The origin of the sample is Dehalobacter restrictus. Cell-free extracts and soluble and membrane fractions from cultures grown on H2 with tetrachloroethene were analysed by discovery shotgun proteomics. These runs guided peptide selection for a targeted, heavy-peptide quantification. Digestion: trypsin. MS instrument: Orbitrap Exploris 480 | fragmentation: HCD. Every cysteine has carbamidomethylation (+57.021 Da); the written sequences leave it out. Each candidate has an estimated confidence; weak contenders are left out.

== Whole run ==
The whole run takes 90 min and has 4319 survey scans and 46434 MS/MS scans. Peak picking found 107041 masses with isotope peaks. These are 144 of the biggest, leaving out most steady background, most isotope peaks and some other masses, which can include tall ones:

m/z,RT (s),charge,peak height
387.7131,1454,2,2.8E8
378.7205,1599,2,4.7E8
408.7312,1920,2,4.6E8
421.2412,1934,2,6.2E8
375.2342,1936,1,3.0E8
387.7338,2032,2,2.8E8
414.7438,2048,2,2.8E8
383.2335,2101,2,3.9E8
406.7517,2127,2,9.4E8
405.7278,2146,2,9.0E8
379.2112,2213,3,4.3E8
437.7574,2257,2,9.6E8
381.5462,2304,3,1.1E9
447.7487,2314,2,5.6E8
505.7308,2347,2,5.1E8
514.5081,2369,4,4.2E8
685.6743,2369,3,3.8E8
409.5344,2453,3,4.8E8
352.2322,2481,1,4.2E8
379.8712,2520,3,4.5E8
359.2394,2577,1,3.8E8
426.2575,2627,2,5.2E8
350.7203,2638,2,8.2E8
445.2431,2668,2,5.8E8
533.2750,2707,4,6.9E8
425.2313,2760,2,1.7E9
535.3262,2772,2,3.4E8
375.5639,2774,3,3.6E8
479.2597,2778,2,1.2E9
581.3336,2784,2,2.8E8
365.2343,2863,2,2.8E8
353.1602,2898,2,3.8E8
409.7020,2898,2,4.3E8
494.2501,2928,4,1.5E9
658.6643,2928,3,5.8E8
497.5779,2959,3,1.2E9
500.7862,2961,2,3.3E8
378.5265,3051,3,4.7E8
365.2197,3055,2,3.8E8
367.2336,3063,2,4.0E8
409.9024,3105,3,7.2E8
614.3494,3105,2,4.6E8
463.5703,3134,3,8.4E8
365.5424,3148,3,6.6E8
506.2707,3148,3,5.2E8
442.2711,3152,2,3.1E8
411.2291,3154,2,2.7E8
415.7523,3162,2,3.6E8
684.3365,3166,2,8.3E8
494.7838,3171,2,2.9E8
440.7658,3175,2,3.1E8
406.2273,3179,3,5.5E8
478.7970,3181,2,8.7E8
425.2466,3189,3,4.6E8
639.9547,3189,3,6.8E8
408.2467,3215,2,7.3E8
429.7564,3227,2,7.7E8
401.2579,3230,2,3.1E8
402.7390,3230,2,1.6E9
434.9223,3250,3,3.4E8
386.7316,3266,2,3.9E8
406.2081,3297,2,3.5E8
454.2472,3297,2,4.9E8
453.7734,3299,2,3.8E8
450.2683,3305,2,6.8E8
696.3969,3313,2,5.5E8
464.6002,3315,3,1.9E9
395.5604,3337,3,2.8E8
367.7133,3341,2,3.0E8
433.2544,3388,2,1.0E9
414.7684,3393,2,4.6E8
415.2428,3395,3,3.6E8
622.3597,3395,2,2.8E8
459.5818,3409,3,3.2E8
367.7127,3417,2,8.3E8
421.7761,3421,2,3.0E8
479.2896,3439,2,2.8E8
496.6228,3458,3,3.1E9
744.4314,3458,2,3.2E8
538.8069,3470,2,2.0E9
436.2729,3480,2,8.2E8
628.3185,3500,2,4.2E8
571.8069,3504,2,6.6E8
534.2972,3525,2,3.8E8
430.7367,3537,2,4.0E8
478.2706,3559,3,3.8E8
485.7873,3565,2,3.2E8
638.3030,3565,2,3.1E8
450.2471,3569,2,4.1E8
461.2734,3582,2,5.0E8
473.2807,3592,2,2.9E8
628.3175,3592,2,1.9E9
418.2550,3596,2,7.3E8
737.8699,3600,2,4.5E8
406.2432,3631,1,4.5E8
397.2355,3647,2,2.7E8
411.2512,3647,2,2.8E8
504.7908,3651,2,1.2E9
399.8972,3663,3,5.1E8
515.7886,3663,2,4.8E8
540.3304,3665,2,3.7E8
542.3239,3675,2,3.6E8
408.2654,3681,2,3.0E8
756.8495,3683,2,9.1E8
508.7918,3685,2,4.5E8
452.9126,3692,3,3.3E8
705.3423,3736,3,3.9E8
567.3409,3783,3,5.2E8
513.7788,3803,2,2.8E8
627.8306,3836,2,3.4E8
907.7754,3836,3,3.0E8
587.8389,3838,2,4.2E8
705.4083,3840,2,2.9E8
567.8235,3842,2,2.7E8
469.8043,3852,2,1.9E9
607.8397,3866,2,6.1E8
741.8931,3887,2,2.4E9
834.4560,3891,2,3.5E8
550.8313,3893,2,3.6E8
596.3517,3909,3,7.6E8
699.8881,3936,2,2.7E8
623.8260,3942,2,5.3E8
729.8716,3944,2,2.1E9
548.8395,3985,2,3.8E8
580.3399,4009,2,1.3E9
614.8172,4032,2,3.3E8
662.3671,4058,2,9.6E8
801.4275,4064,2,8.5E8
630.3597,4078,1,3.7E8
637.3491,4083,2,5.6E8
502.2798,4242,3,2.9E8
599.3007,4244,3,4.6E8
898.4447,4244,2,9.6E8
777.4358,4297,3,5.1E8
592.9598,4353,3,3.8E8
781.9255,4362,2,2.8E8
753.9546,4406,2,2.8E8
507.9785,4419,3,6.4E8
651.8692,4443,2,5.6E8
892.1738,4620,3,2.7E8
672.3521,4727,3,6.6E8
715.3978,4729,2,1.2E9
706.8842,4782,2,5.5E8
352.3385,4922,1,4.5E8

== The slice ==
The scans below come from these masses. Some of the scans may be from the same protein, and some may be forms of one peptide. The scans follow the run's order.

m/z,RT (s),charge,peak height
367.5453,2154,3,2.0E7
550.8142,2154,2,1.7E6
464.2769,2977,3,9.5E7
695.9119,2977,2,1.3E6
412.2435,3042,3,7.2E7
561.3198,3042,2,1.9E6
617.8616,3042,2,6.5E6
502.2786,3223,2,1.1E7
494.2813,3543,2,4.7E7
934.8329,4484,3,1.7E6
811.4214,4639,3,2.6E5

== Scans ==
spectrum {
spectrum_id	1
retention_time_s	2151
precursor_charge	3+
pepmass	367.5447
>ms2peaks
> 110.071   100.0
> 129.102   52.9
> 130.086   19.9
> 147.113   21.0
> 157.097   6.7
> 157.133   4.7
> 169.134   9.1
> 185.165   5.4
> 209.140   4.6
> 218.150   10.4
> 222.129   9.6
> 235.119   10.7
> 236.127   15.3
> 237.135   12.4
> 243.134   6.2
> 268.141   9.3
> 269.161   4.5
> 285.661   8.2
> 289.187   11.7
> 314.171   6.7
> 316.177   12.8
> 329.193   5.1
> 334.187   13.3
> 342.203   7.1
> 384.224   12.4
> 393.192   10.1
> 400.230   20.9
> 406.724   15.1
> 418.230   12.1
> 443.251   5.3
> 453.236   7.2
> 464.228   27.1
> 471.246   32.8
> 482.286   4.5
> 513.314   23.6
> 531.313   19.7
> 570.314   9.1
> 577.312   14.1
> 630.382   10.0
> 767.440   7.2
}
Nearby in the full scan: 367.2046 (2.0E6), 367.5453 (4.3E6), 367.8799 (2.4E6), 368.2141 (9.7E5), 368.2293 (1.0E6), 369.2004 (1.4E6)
Best match: HPVHVLEAAK (prob. 99%)
From: Probable transaldolase (fsa, A0A857DM02)
Fragment assignments: 110.07 immonium H, 129.10 y1-H2O+, 471.25 b4+, 147.11 y1+, 130.09 y1-NH3+, 531.31 y5+, 236.13 b4++, 406.72 b7++, 334.19 b3+, 316.18 b3-H2O+, 237.14 int VH, 384.22 y7++, 418.23 y4+, 289.19 y3+, 235.12 b2+, 218.15 y2+, 630.38 y6+, 570.31 b5+, 285.66 b5++, 767.44 y7+, 453.24 b4-H2O+, 342.20 b6++, 314.17 int LEA, 243.13 int LE, 443.25 a4+, 209.14 int VH-CO, 482.29 y9++

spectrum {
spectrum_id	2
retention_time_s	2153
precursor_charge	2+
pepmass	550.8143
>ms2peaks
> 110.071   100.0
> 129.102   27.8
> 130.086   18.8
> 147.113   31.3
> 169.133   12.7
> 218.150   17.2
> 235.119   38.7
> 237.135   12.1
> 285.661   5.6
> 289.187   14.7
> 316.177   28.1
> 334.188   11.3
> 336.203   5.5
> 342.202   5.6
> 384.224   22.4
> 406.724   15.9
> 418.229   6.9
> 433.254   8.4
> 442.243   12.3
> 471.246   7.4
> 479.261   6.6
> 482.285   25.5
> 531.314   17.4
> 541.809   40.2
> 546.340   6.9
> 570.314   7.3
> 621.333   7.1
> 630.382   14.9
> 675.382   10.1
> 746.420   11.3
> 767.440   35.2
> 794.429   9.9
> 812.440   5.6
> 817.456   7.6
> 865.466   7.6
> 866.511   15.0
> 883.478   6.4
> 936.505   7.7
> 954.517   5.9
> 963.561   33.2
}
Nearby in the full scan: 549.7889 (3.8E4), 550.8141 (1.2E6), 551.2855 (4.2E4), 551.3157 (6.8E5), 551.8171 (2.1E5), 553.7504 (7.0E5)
The same neutral mass as scan 1, at another charge and at about the same time. Shared peaks include scan 1's y2+, y3+, y4+, y5+, y6+, y7+, y7++ and y9++.
Best match: HPVHVLEAAK (prob. 99%)
From: Probable transaldolase (fsa, A0A857DM02)
Fragment assignments: 110.07 immonium H, 541.81 prec-H2O++, 235.12 b2+, 767.44 y7+, 963.56 y9+, 147.11 y1+, 316.18 b3-H2O+, 129.10 y1-H2O+, 482.29 y9++, 384.22 y7++, 130.09 y1-NH3+, 531.31 y5+, 218.15 y2+, 406.72 b7++, 866.51 y8+, 630.38 y6+, 289.19 y3+, 442.24 b8++, 237.14 int VH, 334.19 b3+, 675.38 int PVHVLE, 794.43 b7-H2O+, 433.25 int PVHV, 936.51 b9-H2O+, 865.47 b8-H2O+, 471.25 b4+, 570.31 b5+, 546.34 int PVHVL, 418.23 y4+, 479.26 int HVLE, 883.48 b8+, 954.52 b9+, 342.20 b6++, 812.44 b7+, 285.66 b5++, 336.20 int VHV

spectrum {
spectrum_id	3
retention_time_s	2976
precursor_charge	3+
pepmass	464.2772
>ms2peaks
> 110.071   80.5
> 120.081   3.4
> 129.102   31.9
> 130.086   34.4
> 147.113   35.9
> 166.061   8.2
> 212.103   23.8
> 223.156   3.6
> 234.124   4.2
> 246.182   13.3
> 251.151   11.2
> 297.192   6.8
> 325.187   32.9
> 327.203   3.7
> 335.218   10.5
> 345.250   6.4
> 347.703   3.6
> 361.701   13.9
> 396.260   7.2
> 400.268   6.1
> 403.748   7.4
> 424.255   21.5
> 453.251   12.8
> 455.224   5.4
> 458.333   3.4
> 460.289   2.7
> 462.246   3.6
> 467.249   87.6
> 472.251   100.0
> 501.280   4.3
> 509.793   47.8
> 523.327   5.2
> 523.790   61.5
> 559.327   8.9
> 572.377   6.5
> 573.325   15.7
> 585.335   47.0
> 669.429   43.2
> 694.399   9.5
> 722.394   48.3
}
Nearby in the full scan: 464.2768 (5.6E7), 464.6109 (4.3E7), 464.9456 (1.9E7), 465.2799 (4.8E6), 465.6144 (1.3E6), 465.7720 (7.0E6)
Best match: RLSDIHPNIVVK (prob. 99%)
From: Probable transaldolase (fsa, A0A857DM02)
Fragment assignments: 472.25 b4+, 467.25 b8++, 110.07 immonium H, 523.79 b9++, 722.39 b6+, 585.34 b5+, 669.43 y6+, 147.11 y1+, 130.09 y1-NH3+, 325.19 int PNI, 129.10 y1-H2O+, 212.10 int PN, 424.26 int PNIV, 573.33 b10++, 361.70 b6++, 246.18 y2+, 251.15 int IH, 335.22 y6++, 694.40 a6+, 403.75 y7++, 572.38 y5+, 345.25 y3+, 455.22 b4-NH3+, 523.33 int PNIVV, 327.20 int NIV, 223.16 int IH-CO, 462.25 int IHPN, 458.33 y4+, 460.29 y8++

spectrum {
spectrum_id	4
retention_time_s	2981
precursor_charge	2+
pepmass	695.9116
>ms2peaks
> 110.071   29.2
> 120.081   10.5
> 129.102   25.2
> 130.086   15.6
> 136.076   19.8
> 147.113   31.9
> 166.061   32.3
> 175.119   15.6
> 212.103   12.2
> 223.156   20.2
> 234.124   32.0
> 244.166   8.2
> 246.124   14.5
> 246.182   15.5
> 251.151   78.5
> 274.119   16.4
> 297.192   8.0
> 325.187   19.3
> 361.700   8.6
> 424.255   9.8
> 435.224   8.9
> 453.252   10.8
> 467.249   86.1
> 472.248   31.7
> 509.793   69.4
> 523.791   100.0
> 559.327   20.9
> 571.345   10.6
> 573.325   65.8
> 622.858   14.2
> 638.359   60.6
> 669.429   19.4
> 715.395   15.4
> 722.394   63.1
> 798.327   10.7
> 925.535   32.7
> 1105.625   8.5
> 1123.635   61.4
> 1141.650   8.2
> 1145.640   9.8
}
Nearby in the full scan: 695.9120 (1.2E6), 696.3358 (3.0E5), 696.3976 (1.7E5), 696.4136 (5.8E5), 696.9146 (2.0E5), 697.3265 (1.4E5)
Same neutral mass as scan 3, at another charge and at about the same time. Recurring here: scan 3's b6+, b6++, b8++, b9++, b10++, y1+, y2+ and y6+.
Best match: RLSDIHPNIVVK (prob. 99%)
From: Probable transaldolase (fsa, A0A857DM02)
Fragment assignments: 523.79 b9++, 467.25 b8++, 251.15 int IH, 573.33 b10++, 722.39 b6+, 147.11 y1+, 472.25 b4+, 110.07 immonium H, 129.10 y1-H2O+, 223.16 int IH-CO, 669.43 y6+, 325.19 int PNI, 130.09 y1-NH3+, 246.18 y2+, 622.86 b11++, 212.10 int PN, 1145.64 b10+, 424.26 int PNIV, 361.70 b6++

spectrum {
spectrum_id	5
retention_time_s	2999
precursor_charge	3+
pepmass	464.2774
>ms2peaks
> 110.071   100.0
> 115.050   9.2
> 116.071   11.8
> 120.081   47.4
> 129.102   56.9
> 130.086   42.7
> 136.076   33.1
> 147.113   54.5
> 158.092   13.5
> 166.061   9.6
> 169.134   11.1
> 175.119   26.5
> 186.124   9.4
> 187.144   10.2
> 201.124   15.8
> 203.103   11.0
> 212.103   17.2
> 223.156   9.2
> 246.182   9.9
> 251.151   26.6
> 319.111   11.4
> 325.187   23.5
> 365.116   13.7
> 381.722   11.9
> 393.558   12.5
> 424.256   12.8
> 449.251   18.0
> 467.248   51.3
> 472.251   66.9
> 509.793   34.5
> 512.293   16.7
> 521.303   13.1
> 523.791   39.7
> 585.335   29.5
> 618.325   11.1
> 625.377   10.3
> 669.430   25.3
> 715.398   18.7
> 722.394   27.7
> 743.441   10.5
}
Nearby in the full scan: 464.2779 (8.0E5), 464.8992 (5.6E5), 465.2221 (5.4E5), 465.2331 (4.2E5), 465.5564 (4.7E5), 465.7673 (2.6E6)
Same precursor as scan 3 and at about the same time. Shared peaks include scan 3's b4+, b5+, b6+, b8++, b9++, y1+, y2+ and y6+.
Best match: RLSDIHPNIVVK (prob. 99%)
From: Probable transaldolase (fsa, A0A857DM02)
Fragment assignments: 110.07 immonium H, 472.25 b4+, 129.10 y1-H2O+, 147.11 y1+, 467.25 b8++, 130.09 y1-NH3+, 523.79 b9++, 585.34 b5+, 722.39 b6+, 251.15 int IH, 669.43 y6+, 325.19 int PNI, 212.10 int PN, 201.12 int LS, 424.26 int PNIV, 246.18 y2+, 223.16 int IH-CO

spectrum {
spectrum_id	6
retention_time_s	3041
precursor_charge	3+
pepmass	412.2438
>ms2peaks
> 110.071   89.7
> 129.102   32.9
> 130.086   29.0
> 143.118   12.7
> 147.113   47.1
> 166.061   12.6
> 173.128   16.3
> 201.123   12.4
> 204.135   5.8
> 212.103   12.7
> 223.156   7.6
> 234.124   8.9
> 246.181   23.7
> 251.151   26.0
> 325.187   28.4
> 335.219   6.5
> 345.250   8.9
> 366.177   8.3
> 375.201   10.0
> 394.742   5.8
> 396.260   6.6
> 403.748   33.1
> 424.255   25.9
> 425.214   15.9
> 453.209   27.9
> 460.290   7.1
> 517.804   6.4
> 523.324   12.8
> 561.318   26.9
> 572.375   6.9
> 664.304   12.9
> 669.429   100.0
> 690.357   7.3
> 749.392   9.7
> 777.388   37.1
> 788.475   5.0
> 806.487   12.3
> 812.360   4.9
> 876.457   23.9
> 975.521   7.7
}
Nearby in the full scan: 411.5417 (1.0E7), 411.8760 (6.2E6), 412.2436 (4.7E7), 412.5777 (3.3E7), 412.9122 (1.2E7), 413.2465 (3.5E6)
Relative to scan 4, this peptide measures about 156.10 Da lighter. Shared peaks include scan 4's y1+, y2+ and y6+.
Best match: LSDIHPNIVVK (prob. 99%)
From: Probable transaldolase (fsa, A0A857DM02)
Fragment assignments: 669.43 y6+, 110.07 immonium H, 147.11 y1+, 777.39 b7+, 403.75 y7++, 129.10 y1-H2O+, 130.09 y1-NH3+, 325.19 int PNI, 453.21 int SDIH, 561.32 y10++, 251.15 int IH, 424.26 int PNIV, 246.18 y2+, 173.13 y3++, 523.32 int PNIVV, 212.10 int PN, 201.12 b2+, 806.49 y7+, 749.39 a7+, 345.25 y3+, 366.18 int DIH, 223.16 int IH-CO, 460.29 y8++, 572.38 y5+, 335.22 y6++, 517.80 y9++

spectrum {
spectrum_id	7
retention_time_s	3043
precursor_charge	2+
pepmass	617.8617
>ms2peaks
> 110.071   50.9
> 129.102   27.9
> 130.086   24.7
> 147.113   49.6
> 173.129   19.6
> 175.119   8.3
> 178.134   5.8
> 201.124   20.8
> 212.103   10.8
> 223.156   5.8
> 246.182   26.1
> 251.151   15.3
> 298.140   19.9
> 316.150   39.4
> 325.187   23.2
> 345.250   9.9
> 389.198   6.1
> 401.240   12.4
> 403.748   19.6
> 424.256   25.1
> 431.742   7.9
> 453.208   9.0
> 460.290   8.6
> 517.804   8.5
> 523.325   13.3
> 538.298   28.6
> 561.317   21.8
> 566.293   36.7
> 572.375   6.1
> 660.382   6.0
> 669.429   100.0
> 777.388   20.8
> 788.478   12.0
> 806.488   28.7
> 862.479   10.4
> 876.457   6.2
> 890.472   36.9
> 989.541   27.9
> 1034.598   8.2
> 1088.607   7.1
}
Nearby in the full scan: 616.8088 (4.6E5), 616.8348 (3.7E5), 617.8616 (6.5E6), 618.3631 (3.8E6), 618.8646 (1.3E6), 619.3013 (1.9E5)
Same neutral mass as scan 6, in a different charge state and at about the same time. Shared peaks include scan 6's y3+, y5+, y6+, y7+, y7++, y8++, y9++ and y10++.
Best match: LSDIHPNIVVK (prob. 99%)
From: Probable transaldolase (fsa, A0A857DM02)
Fragment assignments: 669.43 y6+, 110.07 immonium H, 147.11 y1+, 316.15 b3+, 890.47 b8+, 566.29 b5+, 806.49 y7+, 538.30 a5+, 129.10 y1-H2O+, 989.54 b9+, 246.18 y2+, 424.26 int PNIV, 130.09 y1-NH3+, 325.19 int PNI, 561.32 y10++, 777.39 b7+, 201.12 b2+, 298.14 b3-H2O+, 173.13 a2+, 403.75 y7++, 251.15 int IH, 523.33 int PNIVV, 212.10 int PN, 862.48 a8+, 345.25 y3+, 453.21 int SDIH, 460.29 y8++, 517.80 y9++, 1034.60 y9+, 1088.61 b10+, 389.20 b7++, 572.38 y5+, 223.16 int IH-CO

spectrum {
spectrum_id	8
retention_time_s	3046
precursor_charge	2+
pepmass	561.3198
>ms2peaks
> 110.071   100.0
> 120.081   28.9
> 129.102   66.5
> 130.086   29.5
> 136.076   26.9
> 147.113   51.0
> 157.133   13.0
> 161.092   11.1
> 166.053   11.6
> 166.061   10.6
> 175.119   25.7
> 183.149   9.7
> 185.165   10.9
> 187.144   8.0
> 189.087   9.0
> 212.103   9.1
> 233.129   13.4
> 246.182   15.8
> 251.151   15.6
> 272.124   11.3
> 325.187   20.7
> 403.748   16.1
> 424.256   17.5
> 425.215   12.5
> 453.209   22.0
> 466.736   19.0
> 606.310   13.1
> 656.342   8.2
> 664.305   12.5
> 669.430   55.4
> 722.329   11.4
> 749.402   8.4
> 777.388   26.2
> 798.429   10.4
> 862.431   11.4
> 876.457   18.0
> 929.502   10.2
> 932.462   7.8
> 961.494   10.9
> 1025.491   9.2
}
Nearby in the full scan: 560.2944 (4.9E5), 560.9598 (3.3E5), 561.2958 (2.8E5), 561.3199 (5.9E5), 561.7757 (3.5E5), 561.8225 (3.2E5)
Relative to scan 7, the neutral mass is about 113.08 Da lighter. The two peak together, so the shorter may have broken off the longer in the ion source. The peaks in common include scan 7's y1+, y2+, y6+ and y7++. Moved by the same mass: that scan's b5+ to 453.21 (b4+ here), b7+ to 664.31 (b6+ here), b8+ to 777.39 (b7+ here), b9+ to 876.46 (b8+ here).
Best match: SDIHPNIVVK (prob. 99%)
From: Probable transaldolase (fsa, A0A857DM02)
Fragment assignments: 110.07 immonium H, 129.10 y1-H2O+, 669.43 y6+, 147.11 y1+, 130.09 y1-NH3+, 777.39 b7+, 453.21 b4+, 325.19 int PNI, 876.46 b8+, 424.26 int PNIV, 403.75 y7++, 246.18 y2+, 251.15 int IH, 425.22 a4+, 664.31 b6+, 212.10 int PN

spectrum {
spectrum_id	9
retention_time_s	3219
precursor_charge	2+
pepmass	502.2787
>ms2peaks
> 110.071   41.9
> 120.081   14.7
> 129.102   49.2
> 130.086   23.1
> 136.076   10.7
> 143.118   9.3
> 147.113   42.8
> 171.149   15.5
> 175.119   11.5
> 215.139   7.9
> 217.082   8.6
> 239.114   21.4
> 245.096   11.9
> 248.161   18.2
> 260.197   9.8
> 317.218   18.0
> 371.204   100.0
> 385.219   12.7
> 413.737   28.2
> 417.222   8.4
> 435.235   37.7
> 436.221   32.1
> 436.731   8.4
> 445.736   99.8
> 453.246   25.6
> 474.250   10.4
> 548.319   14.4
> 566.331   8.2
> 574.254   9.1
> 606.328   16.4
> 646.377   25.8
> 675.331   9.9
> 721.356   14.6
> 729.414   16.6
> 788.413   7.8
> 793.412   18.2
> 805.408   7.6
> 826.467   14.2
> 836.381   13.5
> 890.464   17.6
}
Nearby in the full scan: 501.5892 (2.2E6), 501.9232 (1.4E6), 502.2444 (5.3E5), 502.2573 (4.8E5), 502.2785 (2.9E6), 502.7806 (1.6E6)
Best match: IPM[Oxidation]TLDGLK (prob. 99%)
From: Probable transaldolase (fsa, A0A857DM02)
Fragment assignments: 445.74 y8++, 129.10 y1-H2O+, 147.11 y1+, 413.74 y8-CH4SO++, 646.38 y6+, 130.09 y1-NH3+, 793.41 y7+, 317.22 y3+, 890.46 y8+, 729.41 y7-CH4SO+, 826.47 y8-CH4SO+, 260.20 y2+, 574.25 int PM[Oxidation]TLD, 436.73 y8-H2O++

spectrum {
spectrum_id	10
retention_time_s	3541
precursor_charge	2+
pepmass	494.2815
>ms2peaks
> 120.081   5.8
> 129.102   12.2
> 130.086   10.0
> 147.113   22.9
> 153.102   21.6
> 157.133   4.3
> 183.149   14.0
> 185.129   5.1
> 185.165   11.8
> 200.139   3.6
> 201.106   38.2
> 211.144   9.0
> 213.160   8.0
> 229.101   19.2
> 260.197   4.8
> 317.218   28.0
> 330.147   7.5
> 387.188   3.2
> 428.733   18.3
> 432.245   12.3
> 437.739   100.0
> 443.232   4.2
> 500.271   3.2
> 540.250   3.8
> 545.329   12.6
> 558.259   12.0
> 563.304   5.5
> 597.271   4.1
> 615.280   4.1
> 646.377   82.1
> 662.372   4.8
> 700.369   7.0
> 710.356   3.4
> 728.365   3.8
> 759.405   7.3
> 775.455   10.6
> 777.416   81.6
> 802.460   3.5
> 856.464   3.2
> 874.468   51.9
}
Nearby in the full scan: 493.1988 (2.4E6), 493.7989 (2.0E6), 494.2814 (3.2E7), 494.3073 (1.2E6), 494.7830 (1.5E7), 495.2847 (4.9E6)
Relative to scan 9, this peptide measures about 15.99 Da lighter. The peaks in common include scan 9's y1+, y2+, y3+ and y6+. Shifted by that mass, divided by the ion's charge: that scan's y7+ to 777.42, y8+ to 874.47, y8++ to 437.74.
Best match: IPMTLDGLK (prob. 99%)
From: Probable transaldolase (fsa, A0A857DM02)
Fragment assignments: 437.74 y8++, 646.38 y6+, 777.42 y7+, 874.47 y8+, 201.11 int PM-CO, 317.22 y3+, 147.11 y1+, 229.10 int PM, 428.73 y8-H2O++, 183.15 a2+, 545.33 y5+, 432.25 y4+, 129.10 y1-H2O+, 558.26 int PMTLD, 130.09 y1-NH3+, 211.14 b2+, 330.15 int PMT, 759.41 y7-H2O+, 700.37 a7+, 260.20 y2+, 443.23 b4+, 615.28 int PMTLDG, 728.37 b7+, 710.36 b7-H2O+, 387.19 int TLDG, 856.46 y8-H2O+

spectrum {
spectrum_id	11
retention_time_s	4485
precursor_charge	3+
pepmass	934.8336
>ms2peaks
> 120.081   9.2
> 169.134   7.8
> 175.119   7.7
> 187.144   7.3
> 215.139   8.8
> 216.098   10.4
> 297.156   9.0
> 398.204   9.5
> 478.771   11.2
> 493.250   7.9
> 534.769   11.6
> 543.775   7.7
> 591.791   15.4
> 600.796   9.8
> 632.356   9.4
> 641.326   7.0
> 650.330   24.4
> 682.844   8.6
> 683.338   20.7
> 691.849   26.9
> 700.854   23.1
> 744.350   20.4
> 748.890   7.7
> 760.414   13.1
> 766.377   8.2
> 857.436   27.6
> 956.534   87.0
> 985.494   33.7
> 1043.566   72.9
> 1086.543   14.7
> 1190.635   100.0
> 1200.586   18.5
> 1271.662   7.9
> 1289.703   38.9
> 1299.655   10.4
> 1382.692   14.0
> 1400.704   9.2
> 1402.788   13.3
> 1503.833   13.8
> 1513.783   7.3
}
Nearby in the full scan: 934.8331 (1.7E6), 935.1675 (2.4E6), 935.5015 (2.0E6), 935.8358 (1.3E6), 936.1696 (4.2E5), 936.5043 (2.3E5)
Best match: TLREEDIQTNVTLVFSPVQALMAAR (prob. 99%)
From: Probable transaldolase (fsa, A0A857DM02)
Fragment assignments: 1190.64 y11+, 956.53 y9+, 1043.57 y10+, 1289.70 y12+, 985.49 b8+, 857.44 b7+, 691.85 b12-H2O++, 650.33 b11++, 700.85 b12++, 744.35 b6+, 1200.59 b10+, 591.79 b10-H2O++, 1086.54 b9+, 1382.69 b12-H2O+, 1503.83 y14+, 1402.79 y13+, 760.41 y7+, 534.77 b9-H2O++, 478.77 y9++, 216.10 int TN, 1299.66 b11+, 600.80 b10++, 632.36 y6+, 1400.70 b12+, 120.08 immonium F, 215.14 b2+, 493.25 b8++, 1271.66 a11+, 748.89 b13-NH3++, 175.12 y1+, 543.78 b9++, 1513.78 b13+, 187.14 a2+, 641.33 b11-H2O++

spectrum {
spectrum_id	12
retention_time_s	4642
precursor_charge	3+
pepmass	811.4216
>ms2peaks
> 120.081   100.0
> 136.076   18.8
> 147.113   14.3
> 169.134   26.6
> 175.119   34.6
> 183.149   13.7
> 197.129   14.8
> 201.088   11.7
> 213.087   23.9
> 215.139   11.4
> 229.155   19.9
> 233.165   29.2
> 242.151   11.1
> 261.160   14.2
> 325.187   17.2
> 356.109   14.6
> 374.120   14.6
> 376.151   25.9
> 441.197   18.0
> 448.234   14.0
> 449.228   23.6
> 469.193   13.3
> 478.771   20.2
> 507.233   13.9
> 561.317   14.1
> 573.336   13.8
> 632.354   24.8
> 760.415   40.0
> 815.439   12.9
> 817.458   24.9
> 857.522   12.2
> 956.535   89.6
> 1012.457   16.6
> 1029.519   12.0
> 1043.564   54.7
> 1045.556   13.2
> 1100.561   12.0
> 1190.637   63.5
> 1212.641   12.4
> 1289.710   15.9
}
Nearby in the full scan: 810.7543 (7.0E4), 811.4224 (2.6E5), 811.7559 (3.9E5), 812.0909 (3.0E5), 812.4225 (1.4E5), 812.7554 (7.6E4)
Relative to scan 11, the neutral mass is about 370.24 Da lighter. The peaks in common include that scan's y1+, y6+, y7+, y9+, y9++, y10+, y11+ and y12+. Moved by the same mass: scan 11's b6+ to 374.12 (b3+ here).
Best match: EEDIQTNVTLVFSPVQALMAAR (prob. 90%)
From: Probable transaldolase (fsa, A0A857DM02)
Fragment assignments: 120.08 immonium F, 956.54 y9+, 1190.64 y11+, 1043.56 y10+, 760.42 y7+, 175.12 y1+, 169.13 int PV-CO, 632.35 y6+, 478.77 y9++, 325.19 int PVQ, 1012.46 b9-H2O+, 1289.71 y12+, 197.13 int PV, 356.11 b3-H2O+, 374.12 b3+, 561.32 y5+, 448.23 y4+, 469.19 b4-H2O+, 215.14 int TL, 242.15 int IQ

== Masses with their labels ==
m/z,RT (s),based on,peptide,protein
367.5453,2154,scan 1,HPVHVLEAAK,fsa
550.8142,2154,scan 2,HPVHVLEAAK,fsa
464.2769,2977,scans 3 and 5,RLSDIHPNIVVK,fsa
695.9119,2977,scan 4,RLSDIHPNIVVK,fsa
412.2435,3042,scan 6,LSDIHPNIVVK,fsa
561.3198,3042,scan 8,SDIHPNIVVK,fsa
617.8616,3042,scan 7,LSDIHPNIVVK,fsa
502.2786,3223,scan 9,IPM[Oxidation]TLDGLK,fsa
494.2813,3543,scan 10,IPMTLDGLK,fsa
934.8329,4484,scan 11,TLREEDIQTNVTLVFSPVQALMAAR,fsa
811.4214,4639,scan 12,EEDIQTNVTLVFSPVQALMAAR,fsa

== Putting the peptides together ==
- Scans 1, 2, 3, 4, 5, 6, 7, 8, 9, 10, 11 and 12: 7 peptides of Probable transaldolase (fsa, A0A857DM02). These scans cover residues 72-92, 96-120 and 167-176 of its 213 residues.